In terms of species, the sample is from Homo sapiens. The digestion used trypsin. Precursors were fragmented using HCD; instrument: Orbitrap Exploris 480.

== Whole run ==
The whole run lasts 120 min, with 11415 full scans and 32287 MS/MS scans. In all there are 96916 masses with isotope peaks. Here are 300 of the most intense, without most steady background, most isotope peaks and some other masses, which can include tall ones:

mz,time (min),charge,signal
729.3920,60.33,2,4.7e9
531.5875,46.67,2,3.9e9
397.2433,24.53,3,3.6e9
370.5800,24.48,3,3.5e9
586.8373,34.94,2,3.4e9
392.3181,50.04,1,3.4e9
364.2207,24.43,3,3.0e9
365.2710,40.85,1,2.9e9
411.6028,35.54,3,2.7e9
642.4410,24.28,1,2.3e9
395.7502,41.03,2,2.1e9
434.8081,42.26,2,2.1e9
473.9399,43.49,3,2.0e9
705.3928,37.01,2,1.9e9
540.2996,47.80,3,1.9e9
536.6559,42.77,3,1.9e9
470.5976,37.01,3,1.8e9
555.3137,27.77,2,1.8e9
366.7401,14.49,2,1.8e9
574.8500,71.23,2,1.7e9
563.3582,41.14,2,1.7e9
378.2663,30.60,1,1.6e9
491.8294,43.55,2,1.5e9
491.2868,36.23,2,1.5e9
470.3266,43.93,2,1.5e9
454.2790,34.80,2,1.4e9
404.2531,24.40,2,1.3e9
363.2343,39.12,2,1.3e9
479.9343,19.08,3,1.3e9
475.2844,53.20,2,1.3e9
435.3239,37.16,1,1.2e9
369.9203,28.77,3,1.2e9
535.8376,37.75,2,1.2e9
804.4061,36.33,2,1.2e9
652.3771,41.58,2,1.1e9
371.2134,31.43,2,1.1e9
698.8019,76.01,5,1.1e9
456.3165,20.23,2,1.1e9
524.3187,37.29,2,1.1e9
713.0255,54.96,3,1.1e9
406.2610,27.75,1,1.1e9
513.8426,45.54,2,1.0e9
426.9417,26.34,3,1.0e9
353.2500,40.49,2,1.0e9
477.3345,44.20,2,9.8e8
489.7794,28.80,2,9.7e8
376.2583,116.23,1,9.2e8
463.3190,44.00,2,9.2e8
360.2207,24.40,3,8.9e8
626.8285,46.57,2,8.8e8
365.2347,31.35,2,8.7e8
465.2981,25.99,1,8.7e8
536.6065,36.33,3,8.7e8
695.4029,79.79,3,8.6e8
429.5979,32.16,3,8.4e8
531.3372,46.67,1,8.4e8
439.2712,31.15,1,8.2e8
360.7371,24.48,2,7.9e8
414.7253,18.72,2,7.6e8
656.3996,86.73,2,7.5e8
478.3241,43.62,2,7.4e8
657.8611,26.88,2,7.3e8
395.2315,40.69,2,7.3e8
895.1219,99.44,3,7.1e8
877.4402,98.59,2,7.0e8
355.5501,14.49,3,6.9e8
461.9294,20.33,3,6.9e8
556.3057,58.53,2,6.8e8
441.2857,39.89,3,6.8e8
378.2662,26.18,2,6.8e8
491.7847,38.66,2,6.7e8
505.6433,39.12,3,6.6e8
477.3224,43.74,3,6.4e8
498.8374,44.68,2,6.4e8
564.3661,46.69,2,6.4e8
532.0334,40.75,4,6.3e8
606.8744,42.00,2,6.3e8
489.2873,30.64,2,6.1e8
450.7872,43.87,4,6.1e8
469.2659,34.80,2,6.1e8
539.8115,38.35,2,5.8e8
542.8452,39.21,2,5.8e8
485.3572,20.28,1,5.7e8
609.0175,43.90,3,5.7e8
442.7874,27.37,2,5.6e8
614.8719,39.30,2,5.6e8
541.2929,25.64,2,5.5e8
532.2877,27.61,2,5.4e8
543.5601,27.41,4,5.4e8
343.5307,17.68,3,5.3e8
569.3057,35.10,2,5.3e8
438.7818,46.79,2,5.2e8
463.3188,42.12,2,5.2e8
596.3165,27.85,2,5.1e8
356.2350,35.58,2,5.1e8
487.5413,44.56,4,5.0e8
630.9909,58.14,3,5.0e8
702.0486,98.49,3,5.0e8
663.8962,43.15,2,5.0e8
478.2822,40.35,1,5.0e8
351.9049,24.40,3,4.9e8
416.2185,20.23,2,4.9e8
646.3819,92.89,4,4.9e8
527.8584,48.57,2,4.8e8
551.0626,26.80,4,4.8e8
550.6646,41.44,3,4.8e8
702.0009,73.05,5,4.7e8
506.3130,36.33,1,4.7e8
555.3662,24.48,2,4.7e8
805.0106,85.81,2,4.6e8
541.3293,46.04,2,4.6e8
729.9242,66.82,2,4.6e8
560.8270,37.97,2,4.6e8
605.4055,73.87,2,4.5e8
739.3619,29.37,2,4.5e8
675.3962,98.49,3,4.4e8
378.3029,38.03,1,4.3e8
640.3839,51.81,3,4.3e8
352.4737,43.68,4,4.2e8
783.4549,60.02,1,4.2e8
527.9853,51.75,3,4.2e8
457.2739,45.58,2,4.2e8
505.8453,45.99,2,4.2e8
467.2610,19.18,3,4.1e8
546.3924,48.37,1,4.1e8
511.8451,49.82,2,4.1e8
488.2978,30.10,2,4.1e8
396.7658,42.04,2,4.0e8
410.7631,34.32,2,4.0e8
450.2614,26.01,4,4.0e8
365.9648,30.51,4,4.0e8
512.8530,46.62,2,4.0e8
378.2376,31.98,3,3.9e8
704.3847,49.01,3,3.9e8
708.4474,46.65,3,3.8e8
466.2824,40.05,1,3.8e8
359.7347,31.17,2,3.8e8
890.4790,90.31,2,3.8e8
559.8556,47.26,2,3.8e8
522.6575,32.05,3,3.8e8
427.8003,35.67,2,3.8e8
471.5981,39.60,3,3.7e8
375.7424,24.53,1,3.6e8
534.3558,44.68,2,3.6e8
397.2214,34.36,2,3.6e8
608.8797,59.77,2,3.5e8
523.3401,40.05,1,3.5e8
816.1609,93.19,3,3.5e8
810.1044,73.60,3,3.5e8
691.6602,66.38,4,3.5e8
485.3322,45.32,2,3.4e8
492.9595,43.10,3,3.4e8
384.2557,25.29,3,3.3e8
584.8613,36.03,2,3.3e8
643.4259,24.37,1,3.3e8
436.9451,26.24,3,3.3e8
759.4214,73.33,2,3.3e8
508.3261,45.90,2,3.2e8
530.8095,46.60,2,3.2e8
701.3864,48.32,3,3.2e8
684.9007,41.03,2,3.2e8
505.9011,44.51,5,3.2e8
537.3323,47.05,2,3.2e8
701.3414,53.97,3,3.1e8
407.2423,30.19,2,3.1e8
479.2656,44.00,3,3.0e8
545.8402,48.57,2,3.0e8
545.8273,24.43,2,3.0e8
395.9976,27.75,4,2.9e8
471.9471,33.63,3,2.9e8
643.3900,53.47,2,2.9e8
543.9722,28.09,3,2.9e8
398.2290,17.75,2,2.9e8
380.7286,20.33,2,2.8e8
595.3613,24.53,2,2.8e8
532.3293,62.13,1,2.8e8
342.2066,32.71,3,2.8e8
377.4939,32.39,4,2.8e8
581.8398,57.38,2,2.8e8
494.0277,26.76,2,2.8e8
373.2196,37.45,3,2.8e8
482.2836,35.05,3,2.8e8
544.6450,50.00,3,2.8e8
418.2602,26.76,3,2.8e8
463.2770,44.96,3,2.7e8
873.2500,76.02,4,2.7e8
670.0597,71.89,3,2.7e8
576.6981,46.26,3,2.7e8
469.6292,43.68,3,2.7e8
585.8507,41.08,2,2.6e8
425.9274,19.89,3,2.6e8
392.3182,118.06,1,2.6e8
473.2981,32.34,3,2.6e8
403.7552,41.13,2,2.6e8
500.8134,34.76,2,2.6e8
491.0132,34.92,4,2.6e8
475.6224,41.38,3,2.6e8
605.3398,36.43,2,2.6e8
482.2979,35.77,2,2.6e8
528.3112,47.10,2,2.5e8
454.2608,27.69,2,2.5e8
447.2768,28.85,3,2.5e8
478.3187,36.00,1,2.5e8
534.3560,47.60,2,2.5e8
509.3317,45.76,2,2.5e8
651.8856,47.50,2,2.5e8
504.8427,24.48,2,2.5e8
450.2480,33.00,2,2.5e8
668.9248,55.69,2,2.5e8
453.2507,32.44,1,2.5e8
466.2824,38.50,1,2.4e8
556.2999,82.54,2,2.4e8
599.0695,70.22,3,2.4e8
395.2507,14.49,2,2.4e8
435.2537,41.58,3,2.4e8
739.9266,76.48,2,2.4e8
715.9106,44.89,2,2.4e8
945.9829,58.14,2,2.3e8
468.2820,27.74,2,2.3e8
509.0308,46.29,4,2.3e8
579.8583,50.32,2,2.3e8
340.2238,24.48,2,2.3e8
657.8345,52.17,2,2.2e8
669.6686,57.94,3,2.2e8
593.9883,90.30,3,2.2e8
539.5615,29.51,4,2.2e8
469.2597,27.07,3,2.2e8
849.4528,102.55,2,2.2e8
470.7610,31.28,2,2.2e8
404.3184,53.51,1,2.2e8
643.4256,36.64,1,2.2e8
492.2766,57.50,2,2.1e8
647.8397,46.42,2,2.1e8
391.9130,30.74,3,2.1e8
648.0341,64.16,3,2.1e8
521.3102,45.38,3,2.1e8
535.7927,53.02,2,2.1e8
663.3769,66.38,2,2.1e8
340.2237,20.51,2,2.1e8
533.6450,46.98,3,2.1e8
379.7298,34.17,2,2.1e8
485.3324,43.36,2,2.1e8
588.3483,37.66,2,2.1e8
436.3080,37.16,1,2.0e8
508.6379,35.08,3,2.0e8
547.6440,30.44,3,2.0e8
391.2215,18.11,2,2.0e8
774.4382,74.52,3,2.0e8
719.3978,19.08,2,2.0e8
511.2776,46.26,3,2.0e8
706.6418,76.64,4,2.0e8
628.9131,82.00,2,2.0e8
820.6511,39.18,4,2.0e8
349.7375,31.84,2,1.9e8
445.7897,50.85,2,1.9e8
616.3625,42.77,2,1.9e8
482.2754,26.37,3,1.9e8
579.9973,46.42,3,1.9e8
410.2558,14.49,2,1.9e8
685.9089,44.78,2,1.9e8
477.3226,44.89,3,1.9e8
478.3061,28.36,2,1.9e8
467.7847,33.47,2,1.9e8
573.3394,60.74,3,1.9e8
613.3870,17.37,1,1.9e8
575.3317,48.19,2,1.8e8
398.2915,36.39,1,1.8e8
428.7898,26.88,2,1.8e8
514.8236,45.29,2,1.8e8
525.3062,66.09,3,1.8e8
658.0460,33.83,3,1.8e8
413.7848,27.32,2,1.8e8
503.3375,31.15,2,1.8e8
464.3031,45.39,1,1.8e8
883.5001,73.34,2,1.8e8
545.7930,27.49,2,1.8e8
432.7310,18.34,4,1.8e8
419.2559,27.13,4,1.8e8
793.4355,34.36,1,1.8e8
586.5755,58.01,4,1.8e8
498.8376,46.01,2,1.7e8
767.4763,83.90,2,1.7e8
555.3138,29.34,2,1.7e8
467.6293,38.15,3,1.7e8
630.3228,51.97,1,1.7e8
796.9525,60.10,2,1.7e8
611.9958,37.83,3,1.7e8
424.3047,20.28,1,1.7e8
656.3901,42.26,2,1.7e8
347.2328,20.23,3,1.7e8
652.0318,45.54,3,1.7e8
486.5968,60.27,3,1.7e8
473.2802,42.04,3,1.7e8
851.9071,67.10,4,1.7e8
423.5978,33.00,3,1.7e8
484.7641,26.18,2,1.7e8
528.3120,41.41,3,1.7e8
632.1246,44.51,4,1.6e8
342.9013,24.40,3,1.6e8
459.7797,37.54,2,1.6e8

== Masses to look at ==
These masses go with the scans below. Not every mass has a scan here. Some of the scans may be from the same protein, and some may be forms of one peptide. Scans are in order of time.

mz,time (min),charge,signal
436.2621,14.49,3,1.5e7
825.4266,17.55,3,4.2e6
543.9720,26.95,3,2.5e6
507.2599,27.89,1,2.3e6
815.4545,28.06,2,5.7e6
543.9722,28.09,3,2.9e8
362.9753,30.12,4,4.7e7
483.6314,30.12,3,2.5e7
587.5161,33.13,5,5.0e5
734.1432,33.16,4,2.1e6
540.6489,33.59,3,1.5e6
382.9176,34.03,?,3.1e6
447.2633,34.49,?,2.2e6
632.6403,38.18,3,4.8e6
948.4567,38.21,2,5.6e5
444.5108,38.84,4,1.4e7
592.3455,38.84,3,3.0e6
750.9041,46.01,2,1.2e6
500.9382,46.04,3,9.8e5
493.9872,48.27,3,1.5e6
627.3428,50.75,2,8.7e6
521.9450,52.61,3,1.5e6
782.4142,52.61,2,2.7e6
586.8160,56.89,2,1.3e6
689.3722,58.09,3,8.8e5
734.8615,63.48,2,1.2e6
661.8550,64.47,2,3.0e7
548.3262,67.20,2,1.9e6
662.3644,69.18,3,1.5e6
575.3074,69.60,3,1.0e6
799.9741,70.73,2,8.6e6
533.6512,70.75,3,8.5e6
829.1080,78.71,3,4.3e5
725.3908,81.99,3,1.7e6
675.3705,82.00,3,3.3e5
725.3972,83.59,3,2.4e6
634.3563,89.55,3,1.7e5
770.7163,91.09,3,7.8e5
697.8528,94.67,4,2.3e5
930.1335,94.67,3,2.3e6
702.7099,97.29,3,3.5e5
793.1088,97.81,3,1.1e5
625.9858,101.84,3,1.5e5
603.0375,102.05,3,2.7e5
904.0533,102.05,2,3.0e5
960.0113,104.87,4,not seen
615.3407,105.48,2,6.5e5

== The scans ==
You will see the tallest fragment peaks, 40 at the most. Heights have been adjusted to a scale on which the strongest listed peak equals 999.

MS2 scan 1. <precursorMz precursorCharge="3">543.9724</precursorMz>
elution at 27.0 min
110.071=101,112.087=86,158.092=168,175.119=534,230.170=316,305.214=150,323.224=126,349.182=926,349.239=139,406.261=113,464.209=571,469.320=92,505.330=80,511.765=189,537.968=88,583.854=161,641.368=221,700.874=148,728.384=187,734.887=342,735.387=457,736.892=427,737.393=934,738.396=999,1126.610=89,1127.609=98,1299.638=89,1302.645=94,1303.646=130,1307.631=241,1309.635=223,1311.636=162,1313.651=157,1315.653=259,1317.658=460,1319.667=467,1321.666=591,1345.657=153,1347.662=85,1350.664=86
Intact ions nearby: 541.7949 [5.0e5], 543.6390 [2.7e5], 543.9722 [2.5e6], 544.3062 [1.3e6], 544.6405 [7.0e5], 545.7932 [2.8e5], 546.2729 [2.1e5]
Fragment ions:
ion	m/z
imm. R-NH3	112.087
y1-NH3	158.092
y1	175.119
intact tag	305.214
y3	349.182
b1	406.261
y4	464.209
b3++	469.320
b2	505.330
p-H2O+++	537.968
b5++	583.854
b6++	641.368
Putative IDs: {"[TMTpro]-TVK[TMTpro]NDN[Deamidated]SSR": "secure, 99%"}

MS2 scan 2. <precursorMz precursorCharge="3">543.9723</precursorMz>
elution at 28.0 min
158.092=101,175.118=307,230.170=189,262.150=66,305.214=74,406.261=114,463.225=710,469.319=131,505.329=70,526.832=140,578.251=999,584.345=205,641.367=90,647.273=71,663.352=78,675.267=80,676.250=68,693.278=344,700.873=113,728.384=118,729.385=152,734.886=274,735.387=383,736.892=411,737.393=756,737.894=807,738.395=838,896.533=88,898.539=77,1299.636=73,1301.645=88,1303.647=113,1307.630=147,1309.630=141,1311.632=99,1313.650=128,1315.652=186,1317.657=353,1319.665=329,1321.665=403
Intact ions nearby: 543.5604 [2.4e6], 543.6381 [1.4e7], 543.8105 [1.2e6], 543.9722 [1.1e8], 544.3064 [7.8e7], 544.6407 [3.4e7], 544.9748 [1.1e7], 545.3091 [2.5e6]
Same precursor as scan 1. A modification may sit on another residue here, which would move the fragments between the two sites. Shared peaks include scan 1's b1, b2, b3++, b6++ and y1.
Fragment ions:
ion	m/z
y1-NH3	158.092
y1	175.118
y2	262.150
intact tag	305.214
b1	406.261
y4	463.225
b3++	469.319
b2	505.329
b4++	526.832
y5	578.251
b5++	584.345
b6++	641.367
y6-H2O	675.267
y6-NH3	676.250
y6	693.278
Putative IDs: {"[TMTpro]-TVK[TMTpro]N[Deamidated]DNSSR": "secure, 99%"}

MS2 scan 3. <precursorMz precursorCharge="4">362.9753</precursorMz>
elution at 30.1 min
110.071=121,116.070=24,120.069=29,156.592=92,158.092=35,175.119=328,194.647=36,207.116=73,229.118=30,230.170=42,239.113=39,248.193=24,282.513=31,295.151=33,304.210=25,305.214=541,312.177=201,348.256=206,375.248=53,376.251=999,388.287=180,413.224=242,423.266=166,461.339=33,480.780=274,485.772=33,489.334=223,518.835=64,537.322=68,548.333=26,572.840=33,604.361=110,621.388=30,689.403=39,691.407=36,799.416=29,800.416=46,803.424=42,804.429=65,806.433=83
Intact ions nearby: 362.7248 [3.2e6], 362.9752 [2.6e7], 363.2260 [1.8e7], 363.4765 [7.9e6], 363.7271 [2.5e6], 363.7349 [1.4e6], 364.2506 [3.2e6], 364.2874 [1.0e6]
Fragment ions:
ion	m/z
imm. H	110.071
y2++	156.592
y1-NH3	158.092
y1	175.119
y3++	207.116
internal LD	229.118
internal TH	239.113
y4+++	282.513
y2-NH3	295.151
intact tag	305.214
y2	312.177
a1	348.256
b1	376.251
y3	413.224
y4++	423.266
a2	461.339
y5++	480.780
b2	489.334
b4++	518.835
y6++	537.322
internal DK[TMTpro]	548.333
b3	604.361
Putative IDs: {"[TMTpro]-ALDK[TMTpro]THR": "secure, 99%"}

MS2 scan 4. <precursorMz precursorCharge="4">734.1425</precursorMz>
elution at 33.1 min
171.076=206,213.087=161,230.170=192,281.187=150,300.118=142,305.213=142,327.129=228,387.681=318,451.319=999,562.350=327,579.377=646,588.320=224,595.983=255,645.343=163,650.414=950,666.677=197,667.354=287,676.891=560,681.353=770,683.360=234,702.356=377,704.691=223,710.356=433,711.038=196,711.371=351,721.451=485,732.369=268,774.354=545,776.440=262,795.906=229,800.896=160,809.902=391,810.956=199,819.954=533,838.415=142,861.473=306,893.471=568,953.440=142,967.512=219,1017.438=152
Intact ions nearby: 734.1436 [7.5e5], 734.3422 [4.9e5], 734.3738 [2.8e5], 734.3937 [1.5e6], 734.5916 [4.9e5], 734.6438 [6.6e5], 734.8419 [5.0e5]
Fragment ions:
ion	m/z
internal PD	213.087
intact tag	305.213
internal PDN	327.129
y1	451.319
y2-NH3	562.350
y2	579.377
b10+++	595.983
y3	650.414
b12+++	666.677
b6++	676.891
b13+++	704.691
y4	721.451
b8++	776.440
b9-H2O++	810.956
b9++	819.954
b10++	893.471
Putative IDs: {"[TMTpro]-K[TMTpro]ERNTDQASM[Oxidation]PDNTAAQK[TMTpro]": "secure, 99%"}

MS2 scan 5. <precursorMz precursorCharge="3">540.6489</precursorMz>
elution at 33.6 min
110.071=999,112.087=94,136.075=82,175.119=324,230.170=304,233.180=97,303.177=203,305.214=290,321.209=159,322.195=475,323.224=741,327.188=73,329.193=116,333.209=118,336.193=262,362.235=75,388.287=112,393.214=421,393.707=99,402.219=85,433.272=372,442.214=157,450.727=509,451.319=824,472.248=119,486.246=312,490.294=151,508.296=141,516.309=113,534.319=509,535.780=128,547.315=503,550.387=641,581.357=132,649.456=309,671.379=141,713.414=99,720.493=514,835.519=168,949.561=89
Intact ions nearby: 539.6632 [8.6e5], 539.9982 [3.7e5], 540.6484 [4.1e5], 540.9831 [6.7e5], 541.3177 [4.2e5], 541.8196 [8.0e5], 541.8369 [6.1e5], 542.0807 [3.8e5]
Fragment ions:
ion	m/z
imm. H	110.071
intact tag	305.214
b3-H2O++	327.188
b3++	336.193
b4++	393.214
b1	433.272
b5-NH3++	442.214
b5++	450.727
y1	451.319
b6++	486.246
b2-H2O	516.309
b2	534.319
b7++	535.780
y2	550.387
y3	649.456
b3	671.379
y4	720.493
y5	835.519
y6	949.561
Putative IDs: {"[TMTpro]-QTHNN[Deamidated]AVVK[TMTpro]": "secure, 98%"}

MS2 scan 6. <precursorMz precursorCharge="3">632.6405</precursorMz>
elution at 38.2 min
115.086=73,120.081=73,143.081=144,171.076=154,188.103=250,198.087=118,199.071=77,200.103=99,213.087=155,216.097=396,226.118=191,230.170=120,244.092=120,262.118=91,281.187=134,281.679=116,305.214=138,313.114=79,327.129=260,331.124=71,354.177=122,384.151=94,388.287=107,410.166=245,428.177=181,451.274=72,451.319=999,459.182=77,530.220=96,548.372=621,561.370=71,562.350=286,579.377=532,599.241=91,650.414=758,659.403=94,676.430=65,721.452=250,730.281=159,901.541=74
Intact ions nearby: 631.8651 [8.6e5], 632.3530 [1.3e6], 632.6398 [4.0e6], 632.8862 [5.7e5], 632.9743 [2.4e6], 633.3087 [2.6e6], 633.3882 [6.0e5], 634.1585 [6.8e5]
Relative to scan 4, the neutral mass is about 1037.64 Da lighter. Shared peaks include that scan's y1, y2, y3 and y4.
Fragment ions:
ion	m/z
internal AA-CO	115.086
internal AA	143.081
a2	188.103
b2-H2O	198.087
b2-NH3	199.071
internal QA	200.103
internal PD	213.087
b2	216.097
internal DQ	244.092
y2-NH3++	281.679
intact tag	305.214
b3-H2O	313.114
internal PDN	327.129
b3	331.124
internal PDNT	428.177
y1	451.319
b4	459.182
b5	530.220
y2-H2O	561.370
y2-NH3	562.350
y2	579.377
b6-H2O	599.241
y3	650.414
y4	721.452
b7-H2O	730.281
Putative IDs: {"NTDQASMPDNTAAQK[TMTpro]": "secure, 99%"}

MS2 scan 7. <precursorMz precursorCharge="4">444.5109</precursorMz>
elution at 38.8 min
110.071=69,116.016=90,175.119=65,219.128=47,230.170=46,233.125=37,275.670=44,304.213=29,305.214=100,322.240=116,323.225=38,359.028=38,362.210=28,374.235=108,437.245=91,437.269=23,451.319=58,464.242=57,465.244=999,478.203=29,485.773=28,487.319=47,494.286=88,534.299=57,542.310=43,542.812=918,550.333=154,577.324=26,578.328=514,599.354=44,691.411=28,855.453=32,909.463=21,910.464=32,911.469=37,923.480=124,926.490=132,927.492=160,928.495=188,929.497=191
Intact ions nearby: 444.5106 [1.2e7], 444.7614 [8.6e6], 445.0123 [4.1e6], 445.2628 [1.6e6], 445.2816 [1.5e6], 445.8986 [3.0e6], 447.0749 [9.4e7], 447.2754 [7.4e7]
Fragment ions:
ion	m/z
imm. H	110.071
y1	175.119
y2++	304.213
intact tag	305.214
y6+++	362.210
a1	437.245
y4++	437.269
b1	465.244
internal PNHE	478.203
y5-NH3++	485.773
y5++	494.286
y6++	542.812
a2	550.333
b2	578.328
y7++	599.354
b3	691.411
Putative IDs: {"[TMTpro]-C[Carbamidomethyl]IIPNHEK[TMTpro]R": "secure, 99%"}

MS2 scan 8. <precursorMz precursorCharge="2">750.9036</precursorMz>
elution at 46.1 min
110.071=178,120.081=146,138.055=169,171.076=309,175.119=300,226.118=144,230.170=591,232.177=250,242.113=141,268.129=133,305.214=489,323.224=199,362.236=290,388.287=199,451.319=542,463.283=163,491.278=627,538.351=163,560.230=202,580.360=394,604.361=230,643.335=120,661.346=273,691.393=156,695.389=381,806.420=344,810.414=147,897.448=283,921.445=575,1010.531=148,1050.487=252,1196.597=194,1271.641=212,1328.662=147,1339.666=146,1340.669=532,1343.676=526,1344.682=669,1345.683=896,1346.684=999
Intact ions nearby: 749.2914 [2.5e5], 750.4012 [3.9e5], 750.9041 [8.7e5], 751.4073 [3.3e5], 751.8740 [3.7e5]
Fragment ions:
ion	m/z
intact tag	305.214
b1	362.236
y1	451.319
a2	463.283
b2	491.278
y2	580.360
b3	604.361
b4	691.393
y3	695.389
b5	806.420
y4	810.414
y5	897.448
b6	921.445
y6	1010.531
b7	1050.487
Putative IDs: {"[TMTpro]-GQ[Deamidated]LSDDEK[TMTpro]": "secure, 99%"}

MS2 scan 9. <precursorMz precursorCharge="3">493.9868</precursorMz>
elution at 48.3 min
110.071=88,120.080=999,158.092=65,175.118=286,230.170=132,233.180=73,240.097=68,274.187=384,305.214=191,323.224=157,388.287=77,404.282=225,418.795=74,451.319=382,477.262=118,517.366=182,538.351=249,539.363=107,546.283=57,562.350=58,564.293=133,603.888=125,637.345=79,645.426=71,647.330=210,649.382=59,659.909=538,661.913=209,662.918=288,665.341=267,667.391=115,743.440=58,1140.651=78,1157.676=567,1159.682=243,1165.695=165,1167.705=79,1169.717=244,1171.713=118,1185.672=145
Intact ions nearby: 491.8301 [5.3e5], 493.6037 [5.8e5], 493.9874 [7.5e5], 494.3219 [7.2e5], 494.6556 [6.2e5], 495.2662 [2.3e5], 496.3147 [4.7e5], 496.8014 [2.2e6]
Fragment ions:
ion	m/z
y1-NH3	158.092
y1	175.118
y2	274.187
intact tag	305.214
b2++	418.795
b4++	539.363
b5++	603.888
y6	743.440
Putative IDs: {"[TMTpro]-K[TMTpro]VLQEVR": "uncertain, 50%", "[TMTpro]-K[TMTpro]NLIEVR": "uncertain, 40%"}
More than one sequence is compatible with the scan.

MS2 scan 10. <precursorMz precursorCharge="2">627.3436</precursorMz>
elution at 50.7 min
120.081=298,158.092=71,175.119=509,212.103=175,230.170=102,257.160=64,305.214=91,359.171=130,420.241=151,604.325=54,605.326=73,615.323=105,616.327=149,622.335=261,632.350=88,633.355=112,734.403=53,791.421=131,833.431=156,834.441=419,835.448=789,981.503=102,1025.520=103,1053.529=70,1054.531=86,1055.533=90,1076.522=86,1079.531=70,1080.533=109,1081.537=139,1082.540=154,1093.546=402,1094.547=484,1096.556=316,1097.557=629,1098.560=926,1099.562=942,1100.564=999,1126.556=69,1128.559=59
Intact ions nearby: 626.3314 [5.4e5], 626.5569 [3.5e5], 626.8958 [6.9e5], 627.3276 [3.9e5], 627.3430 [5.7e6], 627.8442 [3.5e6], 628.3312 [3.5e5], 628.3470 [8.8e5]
Fragment ions:
ion	m/z
imm. F	120.081
y1-NH3	158.092
y1	175.119
y2-NH3	257.160
intact tag	305.214
internal PNF	359.171
b1	420.241
b3-H2O	604.325
y5-NH3	615.323
b3	622.335
y5	632.350
b5	833.431
y7	834.441
Putative IDs: {"[TMTpro]-N[Deamidated]TTPNFVR": "secure, 99%"}

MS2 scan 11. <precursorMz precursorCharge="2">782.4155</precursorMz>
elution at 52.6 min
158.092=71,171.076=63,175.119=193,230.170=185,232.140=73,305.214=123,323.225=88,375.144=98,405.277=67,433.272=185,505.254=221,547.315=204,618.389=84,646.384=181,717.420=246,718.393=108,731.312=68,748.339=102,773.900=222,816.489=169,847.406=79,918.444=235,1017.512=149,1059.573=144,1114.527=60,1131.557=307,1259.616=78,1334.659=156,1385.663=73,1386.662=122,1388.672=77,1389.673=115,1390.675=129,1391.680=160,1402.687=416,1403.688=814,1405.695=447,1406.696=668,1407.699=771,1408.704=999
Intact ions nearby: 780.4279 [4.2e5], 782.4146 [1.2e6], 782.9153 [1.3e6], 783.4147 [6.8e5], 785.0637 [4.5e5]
Fragment ions:
ion	m/z
y1-NH3	158.092
y1	175.119
y2	232.140
intact tag	305.214
y3-NH3	375.144
a1	405.277
b1	433.272
y4	505.254
b2	547.315
a3	618.389
b3	646.384
b4	717.420
y6-NH3	731.312
y6	748.339
p-NH3++	773.900
b5	816.489
y7	847.406
y8	918.444
y9	1017.512
b7	1059.573
y10-NH3	1114.527
y10	1131.557
Putative IDs: {"[TMTpro]-QNVAVNELC[Carbamidomethyl]GR": "secure, 99%"}

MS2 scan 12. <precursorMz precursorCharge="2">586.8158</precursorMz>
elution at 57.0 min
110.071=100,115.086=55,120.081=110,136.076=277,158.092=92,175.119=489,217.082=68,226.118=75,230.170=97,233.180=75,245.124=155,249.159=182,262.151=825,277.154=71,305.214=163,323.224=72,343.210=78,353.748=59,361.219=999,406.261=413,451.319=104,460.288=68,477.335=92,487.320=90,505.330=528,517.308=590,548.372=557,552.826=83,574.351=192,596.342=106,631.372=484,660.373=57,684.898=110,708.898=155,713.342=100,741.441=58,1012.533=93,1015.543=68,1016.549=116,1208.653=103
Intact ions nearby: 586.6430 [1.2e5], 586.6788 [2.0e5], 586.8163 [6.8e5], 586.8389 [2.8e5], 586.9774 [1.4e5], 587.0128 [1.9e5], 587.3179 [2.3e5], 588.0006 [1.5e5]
Fragment ions:
ion	m/z
y1-NH3	158.092
y1	175.119
y2-NH3	245.124
y2	262.151
intact tag	305.214
y3-H2O	343.210
y3	361.219
b1	406.261
y4	460.288
a2	477.335
b2-H2O	487.320
b2	505.330
y5	517.308
b4	713.342
Putative IDs: {"[TMTpro]-TVC[Trioxidation]GVVSR": "probable, 90%"}

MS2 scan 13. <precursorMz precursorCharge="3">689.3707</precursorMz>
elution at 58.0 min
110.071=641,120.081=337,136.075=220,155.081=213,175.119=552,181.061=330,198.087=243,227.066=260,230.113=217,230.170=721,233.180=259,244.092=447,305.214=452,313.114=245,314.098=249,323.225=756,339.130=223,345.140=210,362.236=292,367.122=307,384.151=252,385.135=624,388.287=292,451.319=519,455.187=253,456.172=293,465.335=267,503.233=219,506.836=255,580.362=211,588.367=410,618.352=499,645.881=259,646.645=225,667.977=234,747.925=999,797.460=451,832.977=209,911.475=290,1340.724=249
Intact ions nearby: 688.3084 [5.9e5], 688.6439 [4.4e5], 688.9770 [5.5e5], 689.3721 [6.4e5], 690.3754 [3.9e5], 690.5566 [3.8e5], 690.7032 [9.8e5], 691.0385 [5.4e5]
Fragment ions:
ion	m/z
imm. F	120.081
imm. Y	136.075
b2-NH3	227.066
internal SAA	230.113
b2	244.092
intact tag	305.214
b3-H2O	313.114
b3-NH3	314.098
internal DSAA	345.140
b4-H2O	384.151
b4-NH3	385.135
y1	451.319
b5-H2O	455.187
b5-NH3	456.172
y3++	506.836
y2	580.362
y4++	588.367
y5++	645.881
y7++	747.925
y8++	797.460
y9++	832.977
Putative IDs: {"QDSAAVGFDYK[TMTpro]EK[TMTpro]": "secure, 99%"}

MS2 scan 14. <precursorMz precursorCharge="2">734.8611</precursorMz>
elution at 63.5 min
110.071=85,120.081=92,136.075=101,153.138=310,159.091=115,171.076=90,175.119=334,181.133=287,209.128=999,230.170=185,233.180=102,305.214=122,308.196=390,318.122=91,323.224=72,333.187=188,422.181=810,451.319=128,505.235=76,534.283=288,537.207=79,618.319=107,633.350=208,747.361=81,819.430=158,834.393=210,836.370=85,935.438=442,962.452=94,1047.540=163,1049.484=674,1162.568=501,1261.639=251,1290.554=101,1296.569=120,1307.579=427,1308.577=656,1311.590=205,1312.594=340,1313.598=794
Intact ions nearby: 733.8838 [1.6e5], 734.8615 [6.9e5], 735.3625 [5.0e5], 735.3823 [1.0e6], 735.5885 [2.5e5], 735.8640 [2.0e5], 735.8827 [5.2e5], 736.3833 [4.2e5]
Fragment ions:
ion	m/z
imm. W	159.091
y1	175.119
intact tag	305.214
y2-NH3	318.122
y3	422.181
b3	534.283
y4	537.207
b4	633.350
b5	819.430
y6	836.370
y7	935.438
b7	1047.540
Putative IDs: {"[TMTpro]-GGDVWLDSC[Carbamidomethyl]R": "secure, 99%"}

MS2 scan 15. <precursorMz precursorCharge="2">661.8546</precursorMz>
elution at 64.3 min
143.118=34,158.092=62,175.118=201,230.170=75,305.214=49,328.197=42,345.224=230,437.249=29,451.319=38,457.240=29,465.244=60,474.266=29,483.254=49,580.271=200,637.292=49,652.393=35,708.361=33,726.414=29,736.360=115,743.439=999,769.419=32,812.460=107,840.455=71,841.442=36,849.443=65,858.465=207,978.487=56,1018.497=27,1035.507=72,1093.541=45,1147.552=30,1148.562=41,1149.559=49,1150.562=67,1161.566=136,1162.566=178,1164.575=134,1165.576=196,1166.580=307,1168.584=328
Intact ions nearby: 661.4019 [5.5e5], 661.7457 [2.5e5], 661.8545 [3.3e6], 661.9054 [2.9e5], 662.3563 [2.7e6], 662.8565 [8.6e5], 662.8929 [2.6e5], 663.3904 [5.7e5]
Fragment ions:
ion	m/z
y1-NH3	158.092
y1	175.118
intact tag	305.214
y3-NH3	328.197
y3	345.224
a1	437.249
y4-NH3	457.240
b1	465.244
y4	474.266
b2	580.271
b3	637.292
a4	708.361
y7-NH3	726.414
b4	736.360
y7	743.439
y8-H2O	840.455
y8-NH3	841.442
b5	849.443
y8	858.465
b6	978.487
b7	1035.507
Putative IDs: {"[TMTpro]-C[Carbamidomethyl]N[Deamidated]GVLEGIR": "secure, 99%"}

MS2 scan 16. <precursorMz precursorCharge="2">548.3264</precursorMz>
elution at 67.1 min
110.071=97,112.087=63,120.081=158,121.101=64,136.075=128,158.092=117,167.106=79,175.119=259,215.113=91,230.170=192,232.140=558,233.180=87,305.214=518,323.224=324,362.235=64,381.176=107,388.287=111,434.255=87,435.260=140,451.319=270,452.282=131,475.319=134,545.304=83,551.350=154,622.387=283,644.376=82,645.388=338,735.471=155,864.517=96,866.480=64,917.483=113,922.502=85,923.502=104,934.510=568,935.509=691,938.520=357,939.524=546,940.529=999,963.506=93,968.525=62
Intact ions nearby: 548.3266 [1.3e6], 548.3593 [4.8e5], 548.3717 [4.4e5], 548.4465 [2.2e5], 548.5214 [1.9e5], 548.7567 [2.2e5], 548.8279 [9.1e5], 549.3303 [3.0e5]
Fragment ions:
ion	m/z
imm. R-NH3	112.087
imm. F	120.081
y1-NH3	158.092
y1	175.119
y2-NH3	215.113
y2	232.140
intact tag	305.214
b1	452.282
y5	545.304
b2	551.350
b3	622.387
y6	644.376
b4	735.471
b5	864.517
Putative IDs: {"[TMTpro]-FVALEGR": "secure, 99%"}

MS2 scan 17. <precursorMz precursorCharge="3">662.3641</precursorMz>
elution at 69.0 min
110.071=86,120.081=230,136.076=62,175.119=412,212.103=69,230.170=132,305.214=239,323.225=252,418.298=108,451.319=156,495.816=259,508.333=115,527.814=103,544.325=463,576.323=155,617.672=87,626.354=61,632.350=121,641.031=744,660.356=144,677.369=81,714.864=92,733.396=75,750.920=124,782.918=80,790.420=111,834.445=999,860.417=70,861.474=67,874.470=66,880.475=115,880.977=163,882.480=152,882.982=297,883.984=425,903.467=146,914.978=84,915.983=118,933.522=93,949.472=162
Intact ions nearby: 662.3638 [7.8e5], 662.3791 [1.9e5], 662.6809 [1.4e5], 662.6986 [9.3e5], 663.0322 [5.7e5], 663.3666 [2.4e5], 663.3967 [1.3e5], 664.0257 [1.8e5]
Relative to scan 10, the neutral mass is about 731.40 Da heavier. Shared peaks include scan 10's y1, y5 and y7.
Fragment ions:
ion	m/z
imm. F	120.081
y1	175.119
intact tag	305.214
b1	418.298
b7++	576.323
y5	632.350
p-CH4SO+++	641.031
y11++	660.356
b9++	677.369
y6	733.396
b11++	782.918
y7	834.445
y8	949.472
Putative IDs: {"[TMTpro]-LM[Oxidation]TTLRN[Deamidated]TTPNFVR": "secure, 99%"}

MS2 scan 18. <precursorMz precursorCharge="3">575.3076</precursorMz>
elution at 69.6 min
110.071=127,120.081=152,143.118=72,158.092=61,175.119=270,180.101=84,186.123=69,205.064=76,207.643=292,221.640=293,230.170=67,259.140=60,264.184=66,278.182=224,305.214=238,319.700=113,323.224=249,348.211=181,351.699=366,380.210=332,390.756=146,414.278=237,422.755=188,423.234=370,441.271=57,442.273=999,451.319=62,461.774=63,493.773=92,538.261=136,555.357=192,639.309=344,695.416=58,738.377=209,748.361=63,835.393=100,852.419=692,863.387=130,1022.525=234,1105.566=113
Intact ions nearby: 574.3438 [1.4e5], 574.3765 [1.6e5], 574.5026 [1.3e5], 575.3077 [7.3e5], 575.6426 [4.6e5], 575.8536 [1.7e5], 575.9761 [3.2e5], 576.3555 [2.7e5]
Fragment ions:
ion	m/z
imm. H	110.071
imm. F	120.081
y1-NH3	158.092
y1	175.119
internal M[Oxidation]G	205.064
b1++	221.640
y2-NH3	259.140
b2++	278.182
intact tag	305.214
b3++	351.699
b4++	380.210
a1	414.278
y3	423.234
b1	442.273
b6++	493.773
y4	538.261
b2	555.357
y5	639.309
b4-CH4SO	695.416
y6	738.377
y7-NH3	835.393
y7	852.419
y9	1022.525
y10-CH4SO	1105.566
Putative IDs: {"[TMTpro]-HLM[Oxidation]GINVTDFTR": "secure, 99%"}

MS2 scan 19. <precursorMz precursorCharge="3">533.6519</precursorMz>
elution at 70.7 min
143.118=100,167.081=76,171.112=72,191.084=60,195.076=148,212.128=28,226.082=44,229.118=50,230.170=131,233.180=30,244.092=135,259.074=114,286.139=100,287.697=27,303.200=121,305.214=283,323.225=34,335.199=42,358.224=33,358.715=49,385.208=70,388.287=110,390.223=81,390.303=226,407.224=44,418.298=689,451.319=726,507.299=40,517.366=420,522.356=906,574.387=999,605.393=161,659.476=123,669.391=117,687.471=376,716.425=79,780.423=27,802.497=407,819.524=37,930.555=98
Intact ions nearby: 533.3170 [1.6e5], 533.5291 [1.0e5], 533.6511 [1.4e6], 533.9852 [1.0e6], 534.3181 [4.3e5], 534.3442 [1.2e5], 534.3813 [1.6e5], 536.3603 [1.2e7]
Fragment ions:
ion	m/z
internal GL-CO	143.118
internal GL	171.112
internal LD	229.118
internal DQ	244.092
internal GLD	286.139
y3-CH4SO++	303.200
intact tag	305.214
y3++	335.199
internal VGLD	385.208
a1	390.303
b1	418.298
y1	451.319
b2	517.366
y2	522.356
b3	574.387
y3-CH4SO	605.393
a4	659.476
y3	669.391
b4	687.471
y4-NH3	780.423
b5	802.497
b6	930.555
Putative IDs: {"[TMTpro]-IVGLDQM[Oxidation]AK[TMTpro]": "secure, 99%"}

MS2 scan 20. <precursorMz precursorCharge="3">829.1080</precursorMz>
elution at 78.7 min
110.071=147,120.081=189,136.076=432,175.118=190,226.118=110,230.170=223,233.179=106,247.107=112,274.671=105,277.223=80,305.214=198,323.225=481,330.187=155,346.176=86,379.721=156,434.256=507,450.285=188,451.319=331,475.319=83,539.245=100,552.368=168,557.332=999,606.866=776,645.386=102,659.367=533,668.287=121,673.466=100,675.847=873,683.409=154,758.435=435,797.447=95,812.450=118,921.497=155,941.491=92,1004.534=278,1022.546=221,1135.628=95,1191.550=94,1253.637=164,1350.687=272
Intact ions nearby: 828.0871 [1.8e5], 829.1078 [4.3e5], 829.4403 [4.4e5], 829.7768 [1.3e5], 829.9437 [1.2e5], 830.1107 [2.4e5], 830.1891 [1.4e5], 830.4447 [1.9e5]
Fragment ions:
ion	m/z
imm. Y	136.076
internal PQ	226.118
intact tag	305.214
b1	434.256
y1	451.319
internal PPSQE	539.245
y2	552.368
b3	659.367
internal PPSQEE	668.287
y9++	675.847
y3	683.409
b4	758.435
y4	812.450
b5	921.497
y5	941.491
b6-H2O	1004.534
b6	1022.546
b7	1135.628
y8	1253.637
y9	1350.687
Putative IDs: {"[TMTpro]-EPQVYTLPPSQEEMTK[TMTpro]": "secure, 99%"}

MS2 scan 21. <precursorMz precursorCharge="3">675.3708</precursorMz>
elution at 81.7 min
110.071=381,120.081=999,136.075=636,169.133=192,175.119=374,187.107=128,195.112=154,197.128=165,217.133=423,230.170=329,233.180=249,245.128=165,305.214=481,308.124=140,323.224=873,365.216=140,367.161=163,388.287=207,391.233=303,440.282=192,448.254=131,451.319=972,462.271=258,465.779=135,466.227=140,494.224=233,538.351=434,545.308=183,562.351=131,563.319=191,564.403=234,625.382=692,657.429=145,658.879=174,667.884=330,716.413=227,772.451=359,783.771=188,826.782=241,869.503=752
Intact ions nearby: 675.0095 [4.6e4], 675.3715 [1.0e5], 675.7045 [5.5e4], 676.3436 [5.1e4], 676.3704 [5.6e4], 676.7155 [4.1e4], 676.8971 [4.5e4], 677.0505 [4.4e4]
Fragment ions:
ion	m/z
imm. F	120.081
imm. Y	136.075
internal VP-CO	169.133
b2	187.107
internal PP	195.112
internal VP	197.128
internal PF-CO	217.133
internal PF	245.128
intact tag	305.214
internal SGY	308.124
internal PPVA	365.216
internal VPPP	391.233
y1	451.319
internal PPPVA	462.271
a5	466.227
b5	494.224
y2	538.351
internal PPPVAT	563.319
y3	625.382
y10-H2O++	658.879
y10++	667.884
y11++	716.413
y4	772.451
y5	869.503
Putative IDs: {"VSSGYVPPPVATPFSSK[TMTpro]": "secure, 99%"}

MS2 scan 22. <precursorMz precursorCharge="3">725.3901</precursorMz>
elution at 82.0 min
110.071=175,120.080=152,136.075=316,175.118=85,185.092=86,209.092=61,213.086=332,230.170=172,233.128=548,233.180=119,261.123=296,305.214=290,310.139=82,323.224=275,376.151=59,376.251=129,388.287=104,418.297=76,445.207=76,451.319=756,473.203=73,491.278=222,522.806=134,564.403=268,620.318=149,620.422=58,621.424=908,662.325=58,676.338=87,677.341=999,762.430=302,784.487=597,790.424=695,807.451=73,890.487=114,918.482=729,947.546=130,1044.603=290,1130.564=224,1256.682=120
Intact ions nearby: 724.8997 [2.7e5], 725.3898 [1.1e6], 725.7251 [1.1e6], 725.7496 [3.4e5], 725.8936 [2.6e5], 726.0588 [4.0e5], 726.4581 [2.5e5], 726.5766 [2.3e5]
Fragment ions:
ion	m/z
imm. Y	136.075
internal PD-CO	185.092
internal PD	213.086
internal PY-CO	233.128
internal PY	261.123
intact tag	305.214
internal PDP	310.139
internal DPY	376.151
b1	376.251
y1	451.319
internal PDPY	473.203
b2	491.278
y6++	522.806
y2	564.403
b3	620.318
y3	621.424
b4	677.341
a5	762.430
y4	784.487
b5	790.424
a6	890.487
b6	918.482
y5	947.546
y6	1044.603
b8	1130.564
y8	1256.682
Putative IDs: {"[TMTpro]-ADEGIQPDPYYGLK[TMTpro]": "secure, 99%"}

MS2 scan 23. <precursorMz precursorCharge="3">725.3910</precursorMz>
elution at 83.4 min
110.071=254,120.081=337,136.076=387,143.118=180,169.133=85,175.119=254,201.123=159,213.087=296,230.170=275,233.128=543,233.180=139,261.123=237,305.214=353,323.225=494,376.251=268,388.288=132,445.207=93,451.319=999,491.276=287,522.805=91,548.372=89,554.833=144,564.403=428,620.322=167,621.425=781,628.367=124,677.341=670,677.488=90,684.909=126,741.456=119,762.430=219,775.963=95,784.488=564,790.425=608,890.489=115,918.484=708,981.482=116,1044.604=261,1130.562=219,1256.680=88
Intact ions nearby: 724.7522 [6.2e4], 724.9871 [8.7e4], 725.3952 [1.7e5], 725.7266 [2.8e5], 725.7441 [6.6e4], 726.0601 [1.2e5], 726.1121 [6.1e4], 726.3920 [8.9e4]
Same precursor as scan 22. Recurring here: that scan's b8, y1, y2, y3, y4, y6, y6++ and y8.
Fragment ions:
ion	m/z
imm. Y	136.076
internal PD	213.087
internal PY-CO	233.128
internal PY	261.123
intact tag	305.214
b1	376.251
y1	451.319
b2	491.276
y6++	522.805
y2	564.403
b3	620.322
y3	621.425
b4	677.341
a5	762.430
y4	784.488
b5	790.425
a6	890.489
b6	918.484
y6	1044.604
b8	1130.562
y8	1256.680
Putative IDs: {"[TMTpro]-ADEGIQPDPYYGLK[TMTpro]": "secure, 99%"}

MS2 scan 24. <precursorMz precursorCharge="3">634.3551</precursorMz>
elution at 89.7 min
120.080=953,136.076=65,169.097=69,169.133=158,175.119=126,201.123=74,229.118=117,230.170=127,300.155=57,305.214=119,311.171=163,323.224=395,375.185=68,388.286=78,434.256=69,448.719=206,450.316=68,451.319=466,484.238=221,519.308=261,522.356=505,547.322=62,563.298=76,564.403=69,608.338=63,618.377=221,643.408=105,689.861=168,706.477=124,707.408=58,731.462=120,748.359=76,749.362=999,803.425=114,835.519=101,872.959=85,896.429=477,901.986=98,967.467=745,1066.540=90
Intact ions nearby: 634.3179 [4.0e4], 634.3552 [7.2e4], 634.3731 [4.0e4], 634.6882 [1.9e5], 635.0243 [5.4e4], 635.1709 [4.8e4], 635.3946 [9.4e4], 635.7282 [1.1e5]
Fragment ions:
ion	m/z
imm. F	120.080
internal VE-CO	201.123
internal VE	229.118
internal AVE	300.155
intact tag	305.214
b1	434.256
y1	451.319
y2	522.356
b2	563.298
y4	706.477
b4	749.362
y5	835.519
b5	896.429
b6	967.467
b7	1066.540
Putative IDs: {"[TMTpro]-EQ[Deamidated]ADFAVEALAK[TMTpro]": "secure, 99%"}

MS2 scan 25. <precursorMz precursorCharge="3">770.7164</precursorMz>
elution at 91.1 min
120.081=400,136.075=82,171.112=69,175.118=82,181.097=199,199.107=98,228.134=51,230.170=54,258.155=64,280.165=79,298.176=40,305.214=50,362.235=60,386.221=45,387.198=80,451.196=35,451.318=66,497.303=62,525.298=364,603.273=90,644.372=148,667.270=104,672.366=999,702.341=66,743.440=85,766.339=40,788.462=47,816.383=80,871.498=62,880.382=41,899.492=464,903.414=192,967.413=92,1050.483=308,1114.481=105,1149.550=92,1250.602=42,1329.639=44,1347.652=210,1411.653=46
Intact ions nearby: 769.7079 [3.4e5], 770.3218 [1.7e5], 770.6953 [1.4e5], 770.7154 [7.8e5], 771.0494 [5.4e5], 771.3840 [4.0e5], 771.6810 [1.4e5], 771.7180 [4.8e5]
Fragment ions:
ion	m/z
imm. F	120.081
imm. Y	136.075
internal PT-CO	171.112
y1	175.118
internal PT-H2O	181.097
internal PT	199.107
internal VQ	228.134
y2-CH4SO	258.155
internal PTV-H2O	280.165
internal PTV	298.176
intact tag	305.214
b1	362.235
y3-CH4SO	387.198
y3	451.196
a2	497.303
b2	525.298
y5-CH4SO	603.273
a3	644.372
y5	667.270
b3	672.366
y6-CH4SO	702.341
y6	766.339
y7-CH4SO	816.383
a5	871.498
y7	880.382
b5	899.492
y8-CH4SO	903.414
y8	967.413
y9-CH4SO	1050.483
y9	1114.481
y10-CH4SO	1149.550
y11-CH4SO	1250.602
y12-CH4SO	1347.652
y12	1411.653
Putative IDs: {"[TMTpro]-GYFVQPTVFSNVTDEM[Oxidation]R": "secure, 99%"}

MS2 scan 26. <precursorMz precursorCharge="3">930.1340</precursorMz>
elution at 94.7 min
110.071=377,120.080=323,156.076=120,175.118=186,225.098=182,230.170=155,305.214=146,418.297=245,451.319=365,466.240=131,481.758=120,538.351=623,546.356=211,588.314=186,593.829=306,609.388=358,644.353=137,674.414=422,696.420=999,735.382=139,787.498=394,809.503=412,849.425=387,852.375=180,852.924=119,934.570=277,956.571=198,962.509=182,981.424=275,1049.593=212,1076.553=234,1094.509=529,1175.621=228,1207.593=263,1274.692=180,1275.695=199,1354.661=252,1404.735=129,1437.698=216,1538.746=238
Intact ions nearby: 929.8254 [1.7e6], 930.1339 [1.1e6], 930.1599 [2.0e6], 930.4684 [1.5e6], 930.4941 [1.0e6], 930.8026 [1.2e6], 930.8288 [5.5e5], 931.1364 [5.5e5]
Fragment ions:
ion	m/z
imm. H	110.071
imm. F	120.080
y1	175.118
intact tag	305.214
b1	418.297
y3	466.240
b2	546.356
b7++	593.829
b8++	644.353
b3	674.414
b4	787.498
y6	852.375
b5	934.570
y7	981.424
b6	1049.593
y8	1094.509
y9	1207.593
y10	1354.661
y11-CH4SO	1437.698
y12-CH4SO	1538.746
Putative IDs: {"[TMTpro]-LQQLFN[Deamidated]HTM[Oxidation]FILEQEEYQR": "secure, 99%"}

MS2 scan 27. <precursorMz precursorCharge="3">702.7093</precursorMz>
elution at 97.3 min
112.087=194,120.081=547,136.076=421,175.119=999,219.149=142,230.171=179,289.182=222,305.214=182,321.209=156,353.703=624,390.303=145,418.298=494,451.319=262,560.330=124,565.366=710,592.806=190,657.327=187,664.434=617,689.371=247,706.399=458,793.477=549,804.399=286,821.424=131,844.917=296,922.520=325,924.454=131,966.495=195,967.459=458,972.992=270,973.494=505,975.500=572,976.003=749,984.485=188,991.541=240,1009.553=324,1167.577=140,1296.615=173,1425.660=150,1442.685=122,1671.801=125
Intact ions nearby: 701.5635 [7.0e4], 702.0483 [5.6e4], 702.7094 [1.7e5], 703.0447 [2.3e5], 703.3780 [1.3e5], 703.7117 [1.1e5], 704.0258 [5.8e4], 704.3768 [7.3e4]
Fragment ions:
ion	m/z
imm. R-NH3	112.087
imm. F	120.081
imm. Y	136.076
y1	175.119
y4++	289.182
intact tag	305.214
y5++	353.703
a1	390.303
b1	418.298
y4-NH3	560.330
b2	565.366
y9++	592.806
y10++	657.327
b3	664.434
y5-NH3	689.371
y5	706.399
b4	793.477
y6-NH3	804.399
y6	821.424
y13++	844.917
b5	922.520
y7-NH3	967.459
y7	984.485
b6-H2O	991.541
b6	1009.553
y9-NH3	1167.577
y10-NH3	1296.615
y11-NH3	1425.660
y11	1442.685
y13-NH3	1671.801
Putative IDs: {"[TMTpro]-IFVEESIYDEFVRR": "secure, 99%"}

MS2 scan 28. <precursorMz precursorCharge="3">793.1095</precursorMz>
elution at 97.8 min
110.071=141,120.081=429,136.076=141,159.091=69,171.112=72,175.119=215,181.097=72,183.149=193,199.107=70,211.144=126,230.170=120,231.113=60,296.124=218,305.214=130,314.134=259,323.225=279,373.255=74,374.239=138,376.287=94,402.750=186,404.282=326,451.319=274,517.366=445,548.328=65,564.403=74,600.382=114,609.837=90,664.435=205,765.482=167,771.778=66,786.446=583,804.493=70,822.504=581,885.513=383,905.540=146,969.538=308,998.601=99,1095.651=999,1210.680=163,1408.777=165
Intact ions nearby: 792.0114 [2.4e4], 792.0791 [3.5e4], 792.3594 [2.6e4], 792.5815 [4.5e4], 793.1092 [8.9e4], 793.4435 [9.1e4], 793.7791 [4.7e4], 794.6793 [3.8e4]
Fragment ions:
ion	m/z
imm. F	120.081
internal PT-CO	171.112
y1	175.119
internal PT-H2O	181.097
internal PL-CO	183.149
internal PT	199.107
internal PL	211.144
internal PTD-H2O	296.124
intact tag	305.214
internal PTD	314.134
y3	373.255
a1	376.287
b1	404.282
b2	517.366
y10++	548.328
y5	600.382
b3	664.435
b4	765.482
p-CH4SO+++	771.778
y7	786.446
b5-H2O	804.493
b5	822.504
y8	885.513
b6-CH4SO	905.540
b6	969.538
y9	998.601
y10	1095.651
y11	1210.680
y13	1408.777
Putative IDs: {"[TMTpro]-VIFTGM[Oxidation]PTDPLVGEQVVVR": "secure, 99%"}

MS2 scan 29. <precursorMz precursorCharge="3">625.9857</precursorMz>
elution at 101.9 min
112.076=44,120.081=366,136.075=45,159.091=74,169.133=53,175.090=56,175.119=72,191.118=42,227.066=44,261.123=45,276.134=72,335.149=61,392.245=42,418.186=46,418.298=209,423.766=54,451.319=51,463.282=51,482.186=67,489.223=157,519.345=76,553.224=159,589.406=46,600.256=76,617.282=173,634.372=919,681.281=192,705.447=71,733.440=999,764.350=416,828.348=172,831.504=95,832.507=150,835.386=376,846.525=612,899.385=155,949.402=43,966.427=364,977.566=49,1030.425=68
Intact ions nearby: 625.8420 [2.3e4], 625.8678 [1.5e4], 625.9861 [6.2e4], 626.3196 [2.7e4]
Fragment ions:
ion	m/z
imm. F	120.081
y1	175.119
internal FQ	276.134
y2	335.149
y3-CH4SO	418.186
b1	418.298
y3	482.186
y4-CH4SO	489.223
b2	519.345
y4	553.224
y5-CH4SO	617.282
b3	634.372
y5	681.281
a4	705.447
b4	733.440
y6-CH4SO	764.350
y6	828.348
y7-CH4SO	835.386
b5	846.525
y7	899.385
y8-CH4SO	966.427
b6	977.566
y8	1030.425
Putative IDs: {"[TMTpro]-ITDVIMAFQAM[Oxidation]C[Carbamidomethyl]R": "secure, 99%"}

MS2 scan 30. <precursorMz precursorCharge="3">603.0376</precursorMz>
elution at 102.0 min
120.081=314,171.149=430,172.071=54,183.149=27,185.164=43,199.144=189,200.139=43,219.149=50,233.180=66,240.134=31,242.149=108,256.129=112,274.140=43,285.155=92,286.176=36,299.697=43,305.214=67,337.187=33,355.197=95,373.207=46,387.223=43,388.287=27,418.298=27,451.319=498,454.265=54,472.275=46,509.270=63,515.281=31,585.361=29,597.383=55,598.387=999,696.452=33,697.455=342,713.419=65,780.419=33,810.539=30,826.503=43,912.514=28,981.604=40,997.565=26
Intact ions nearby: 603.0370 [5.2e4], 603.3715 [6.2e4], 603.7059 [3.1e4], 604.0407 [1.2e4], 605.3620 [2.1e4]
Fragment ions:
ion	m/z
imm. F	120.081
a2	171.149
internal GN	172.071
b2	199.144
internal LQ	242.149
internal VSS-H2O	256.129
internal VSS	274.140
internal LGN	285.155
b3	286.176
y2++	299.697
intact tag	305.214
b4-H2O	355.197
b4	373.207
internal SSVL	387.223
y1	451.319
b5-H2O	454.265
b5	472.275
b6	585.361
y2	598.387
y3	697.455
b7	713.419
y4	810.539
b8	826.503
y6	981.604
b10	997.565
Putative IDs: {"VVSSVLQLGNIVFK[TMTpro]": "secure, 99%"}

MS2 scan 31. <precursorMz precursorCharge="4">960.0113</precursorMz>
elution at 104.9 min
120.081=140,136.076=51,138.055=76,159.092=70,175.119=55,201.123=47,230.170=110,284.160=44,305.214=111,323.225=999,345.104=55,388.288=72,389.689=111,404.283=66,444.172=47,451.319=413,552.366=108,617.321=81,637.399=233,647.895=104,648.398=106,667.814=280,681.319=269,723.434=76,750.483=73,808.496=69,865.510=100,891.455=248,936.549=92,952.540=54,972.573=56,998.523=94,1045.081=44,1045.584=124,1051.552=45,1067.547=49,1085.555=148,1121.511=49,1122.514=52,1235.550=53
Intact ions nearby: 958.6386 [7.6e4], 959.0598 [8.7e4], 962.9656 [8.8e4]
Fragment ions:
ion	m/z
imm. F	120.081
imm. W	159.092
intact tag	305.214
internal N[Deamidated]DN	345.104
internal N[Deamidated]DNV	444.172
y1	451.319
b3-CH4SO	617.321
y2	637.399
b3	681.319
y3	750.483
y4	865.510
b5	891.455
y5	936.549
y11++	952.540
y13++	1045.081
b7	1121.511
b7 iso1	1122.514
b8	1235.550
Putative IDs: {"[TMTpro]-NM[Oxidation]DPLN[Deamidated]DNVTSLLNASSDK[TMTpro]FVADLWK[TMTpro]": "favoured, 80%", "[TMTpro]-NM[Oxidation]DPLNDN[Deamidated]VTSLLNASSDK[TMTpro]FVADLWK[TMTpro]": "outside chance, 5%"}
The doubt is over which residue is modified.

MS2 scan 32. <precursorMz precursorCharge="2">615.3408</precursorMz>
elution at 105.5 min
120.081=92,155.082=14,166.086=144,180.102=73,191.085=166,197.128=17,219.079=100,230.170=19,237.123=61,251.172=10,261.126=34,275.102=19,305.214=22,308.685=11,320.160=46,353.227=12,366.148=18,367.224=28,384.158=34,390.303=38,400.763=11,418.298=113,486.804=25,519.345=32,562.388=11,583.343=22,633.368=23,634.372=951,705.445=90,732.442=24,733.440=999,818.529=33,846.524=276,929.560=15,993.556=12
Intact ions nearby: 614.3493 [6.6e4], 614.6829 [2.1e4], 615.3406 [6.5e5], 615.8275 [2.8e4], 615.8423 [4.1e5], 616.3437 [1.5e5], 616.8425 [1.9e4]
Against scan 29, the neutral mass is about 646.27 Da lighter. The peaks in common include that scan's b1, b2, b3, b4 and b5. Shifted by that mass: that scan's y8 to 384.158 (y3 here).
Fragment ions:
ion	m/z
imm. F	120.081
y1	166.086
internal M[Oxidation]A-CO	191.085
internal M[Oxidation]A	219.079
y2	237.123
internal IM[Oxidation]	261.126
intact tag	305.214
y3-CH4SO	320.160
y3-H2O	366.148
y3	384.158
a1	390.303
b1	418.298
b2	519.345
p-CH4SO++	583.343
b3	634.372
a4	705.445
b4	733.440
a5	818.529
b5	846.524
b6-CH4SO	929.560
b6	993.556
Putative IDs: {"[TMTpro]-ITDVIM[Oxidation]AF": "secure, 99%"}

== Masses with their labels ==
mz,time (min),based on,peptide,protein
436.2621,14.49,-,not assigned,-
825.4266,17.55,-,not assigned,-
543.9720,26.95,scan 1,[TMTpro]-TVK[TMTpro]NDN[Deamidated]SSR,MYH11 (or a close relative)
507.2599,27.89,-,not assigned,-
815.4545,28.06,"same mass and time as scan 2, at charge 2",[TMTpro]-TVK[TMTpro]N[Deamidated]DNSSR,MYH11 (or a close relative)
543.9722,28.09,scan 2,[TMTpro]-TVK[TMTpro]N[Deamidated]DNSSR,MYH11 (or a close relative)
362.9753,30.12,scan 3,[TMTpro]-ALDK[TMTpro]THR,MYH11
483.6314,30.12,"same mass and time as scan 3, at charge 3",[TMTpro]-ALDK[TMTpro]THR,MYH11
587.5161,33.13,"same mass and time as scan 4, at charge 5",[TMTpro]-K[TMTpro]ERNTDQASM[Oxidation]PDNTAAQK[TMTpro],MYH11 (or a close relative)
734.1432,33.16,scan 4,[TMTpro]-K[TMTpro]ERNTDQASM[Oxidation]PDNTAAQK[TMTpro],MYH11 (or a close relative)
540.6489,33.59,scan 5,[TMTpro]-QTHNN[Deamidated]AVVK[TMTpro],HK1
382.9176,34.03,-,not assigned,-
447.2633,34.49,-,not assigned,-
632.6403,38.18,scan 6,NTDQASMPDNTAAQK[TMTpro],MYH11 (or a close relative)
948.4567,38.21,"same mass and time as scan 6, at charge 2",NTDQASMPDNTAAQK[TMTpro],MYH11 (or a close relative)
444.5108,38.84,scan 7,[TMTpro]-C[Carbamidomethyl]IIPNHEK[TMTpro]R,MYH11 (or a close relative)
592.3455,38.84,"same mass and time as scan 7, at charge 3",[TMTpro]-C[Carbamidomethyl]IIPNHEK[TMTpro]R,MYH11 (or a close relative)
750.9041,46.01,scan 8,[TMTpro]-GQ[Deamidated]LSDDEK[TMTpro],MYH11
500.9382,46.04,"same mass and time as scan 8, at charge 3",[TMTpro]-GQ[Deamidated]LSDDEK[TMTpro],MYH11
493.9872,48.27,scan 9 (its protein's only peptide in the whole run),[TMTpro]-K[TMTpro]VLQEVR (uncertain),"TMT1B, if the peptide is right (rests on one peptide)"
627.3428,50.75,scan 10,[TMTpro]-N[Deamidated]TTPNFVR,MYH11
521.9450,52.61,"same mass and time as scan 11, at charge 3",[TMTpro]-QNVAVNELC[Carbamidomethyl]GR,ZYX
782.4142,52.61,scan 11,[TMTpro]-QNVAVNELC[Carbamidomethyl]GR,ZYX
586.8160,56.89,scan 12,[TMTpro]-TVC[Trioxidation]GVVSR,HK1
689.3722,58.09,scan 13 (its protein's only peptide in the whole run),QDSAAVGFDYK[TMTpro]EK[TMTpro],CTTN (rests on one peptide)
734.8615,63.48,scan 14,[TMTpro]-GGDVWLDSC[Carbamidomethyl]R,CEMIP
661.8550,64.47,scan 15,[TMTpro]-C[Carbamidomethyl]N[Deamidated]GVLEGIR,MYH11 (or a close relative)
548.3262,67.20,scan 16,[TMTpro]-FVALEGR,CEMIP
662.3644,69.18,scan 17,[TMTpro]-LM[Oxidation]TTLRN[Deamidated]TTPNFVR,MYH11
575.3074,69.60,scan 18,[TMTpro]-HLM[Oxidation]GINVTDFTR,MYH11
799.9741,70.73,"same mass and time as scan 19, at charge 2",[TMTpro]-IVGLDQM[Oxidation]AK[TMTpro],MYH11
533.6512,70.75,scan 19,[TMTpro]-IVGLDQM[Oxidation]AK[TMTpro],MYH11
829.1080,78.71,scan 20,[TMTpro]-EPQVYTLPPSQEEMTK[TMTpro],IGHG4
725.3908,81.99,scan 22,[TMTpro]-ADEGIQPDPYYGLK[TMTpro],CEMIP
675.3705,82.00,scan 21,VSSGYVPPPVATPFSSK[TMTpro],ZYX
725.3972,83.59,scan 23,[TMTpro]-ADEGIQPDPYYGLK[TMTpro],CEMIP
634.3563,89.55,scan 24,[TMTpro]-EQ[Deamidated]ADFAVEALAK[TMTpro],MYH11 (or a close relative)
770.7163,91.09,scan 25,[TMTpro]-GYFVQPTVFSNVTDEM[Oxidation]R,ALDH1A1
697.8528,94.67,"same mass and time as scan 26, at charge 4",[TMTpro]-LQQLFN[Deamidated]HTM[Oxidation]FILEQEEYQR,MYH11 (or a close relative)
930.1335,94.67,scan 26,[TMTpro]-LQQLFN[Deamidated]HTM[Oxidation]FILEQEEYQR,MYH11 (or a close relative)
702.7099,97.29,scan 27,[TMTpro]-IFVEESIYDEFVRR,ALDH1A1
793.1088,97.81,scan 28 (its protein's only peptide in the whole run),[TMTpro]-VIFTGM[Oxidation]PTDPLVGEQVVVR,SBF1 (rests on one peptide)
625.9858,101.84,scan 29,[TMTpro]-ITDVIMAFQAM[Oxidation]C[Carbamidomethyl]R,MYH11
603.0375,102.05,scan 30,VVSSVLQLGNIVFK[TMTpro],MYH11
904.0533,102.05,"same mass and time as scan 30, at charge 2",VVSSVLQLGNIVFK[TMTpro],MYH11
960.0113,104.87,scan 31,[TMTpro]-NM[Oxidation]DPLN[Deamidated]DNVTSLLNASSDK[TMTpro]FVADLWK[TMTpro] (site uncertain),MYH11
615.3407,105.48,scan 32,[TMTpro]-ITDVIM[Oxidation]AF,MYH11

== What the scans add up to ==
- Scans 1, 2, 3, 4, 6, 7, 8, 10, 15, 17, 18, 19, 24, 26, 29, 30, 31 and 32: 17 peptides of Myosin-11 (MYH11, P35749). These scans cover residues 5-12, 233-241, 349-380, 383-394, 415-426, 443-449, 483-501, 595-620, 625-633, 664-686, 701-709 and 786-798 of its 1972 residues. 7 of the peptides could also come from a close relative.
- Scans 5 and 12: 2 peptides of Hexokinase-1 (HK1, P19367). These scans cover residues 502-510 and 821-828 of its 917 residues.
- Scans 11 and 21: 2 peptides of Zyxin (ZYX, Q15942). These scans cover residues 168-184 and 376-386 of its 572 residues.
- Scans 14, 16, 22 and 23: 3 peptides of Cell migration-inducing and hyaluronan-binding protein (CEMIP, Q8WUJ3). These scans cover residues 128-141, 798-807 and 895-901 of its 1361 residues.
- Scans 25 and 27: 2 peptides of Aldehyde dehydrogenase 1A1 (ALDH1A1, P00352). These scans cover residues 309-322 and 379-395 of its 501 residues.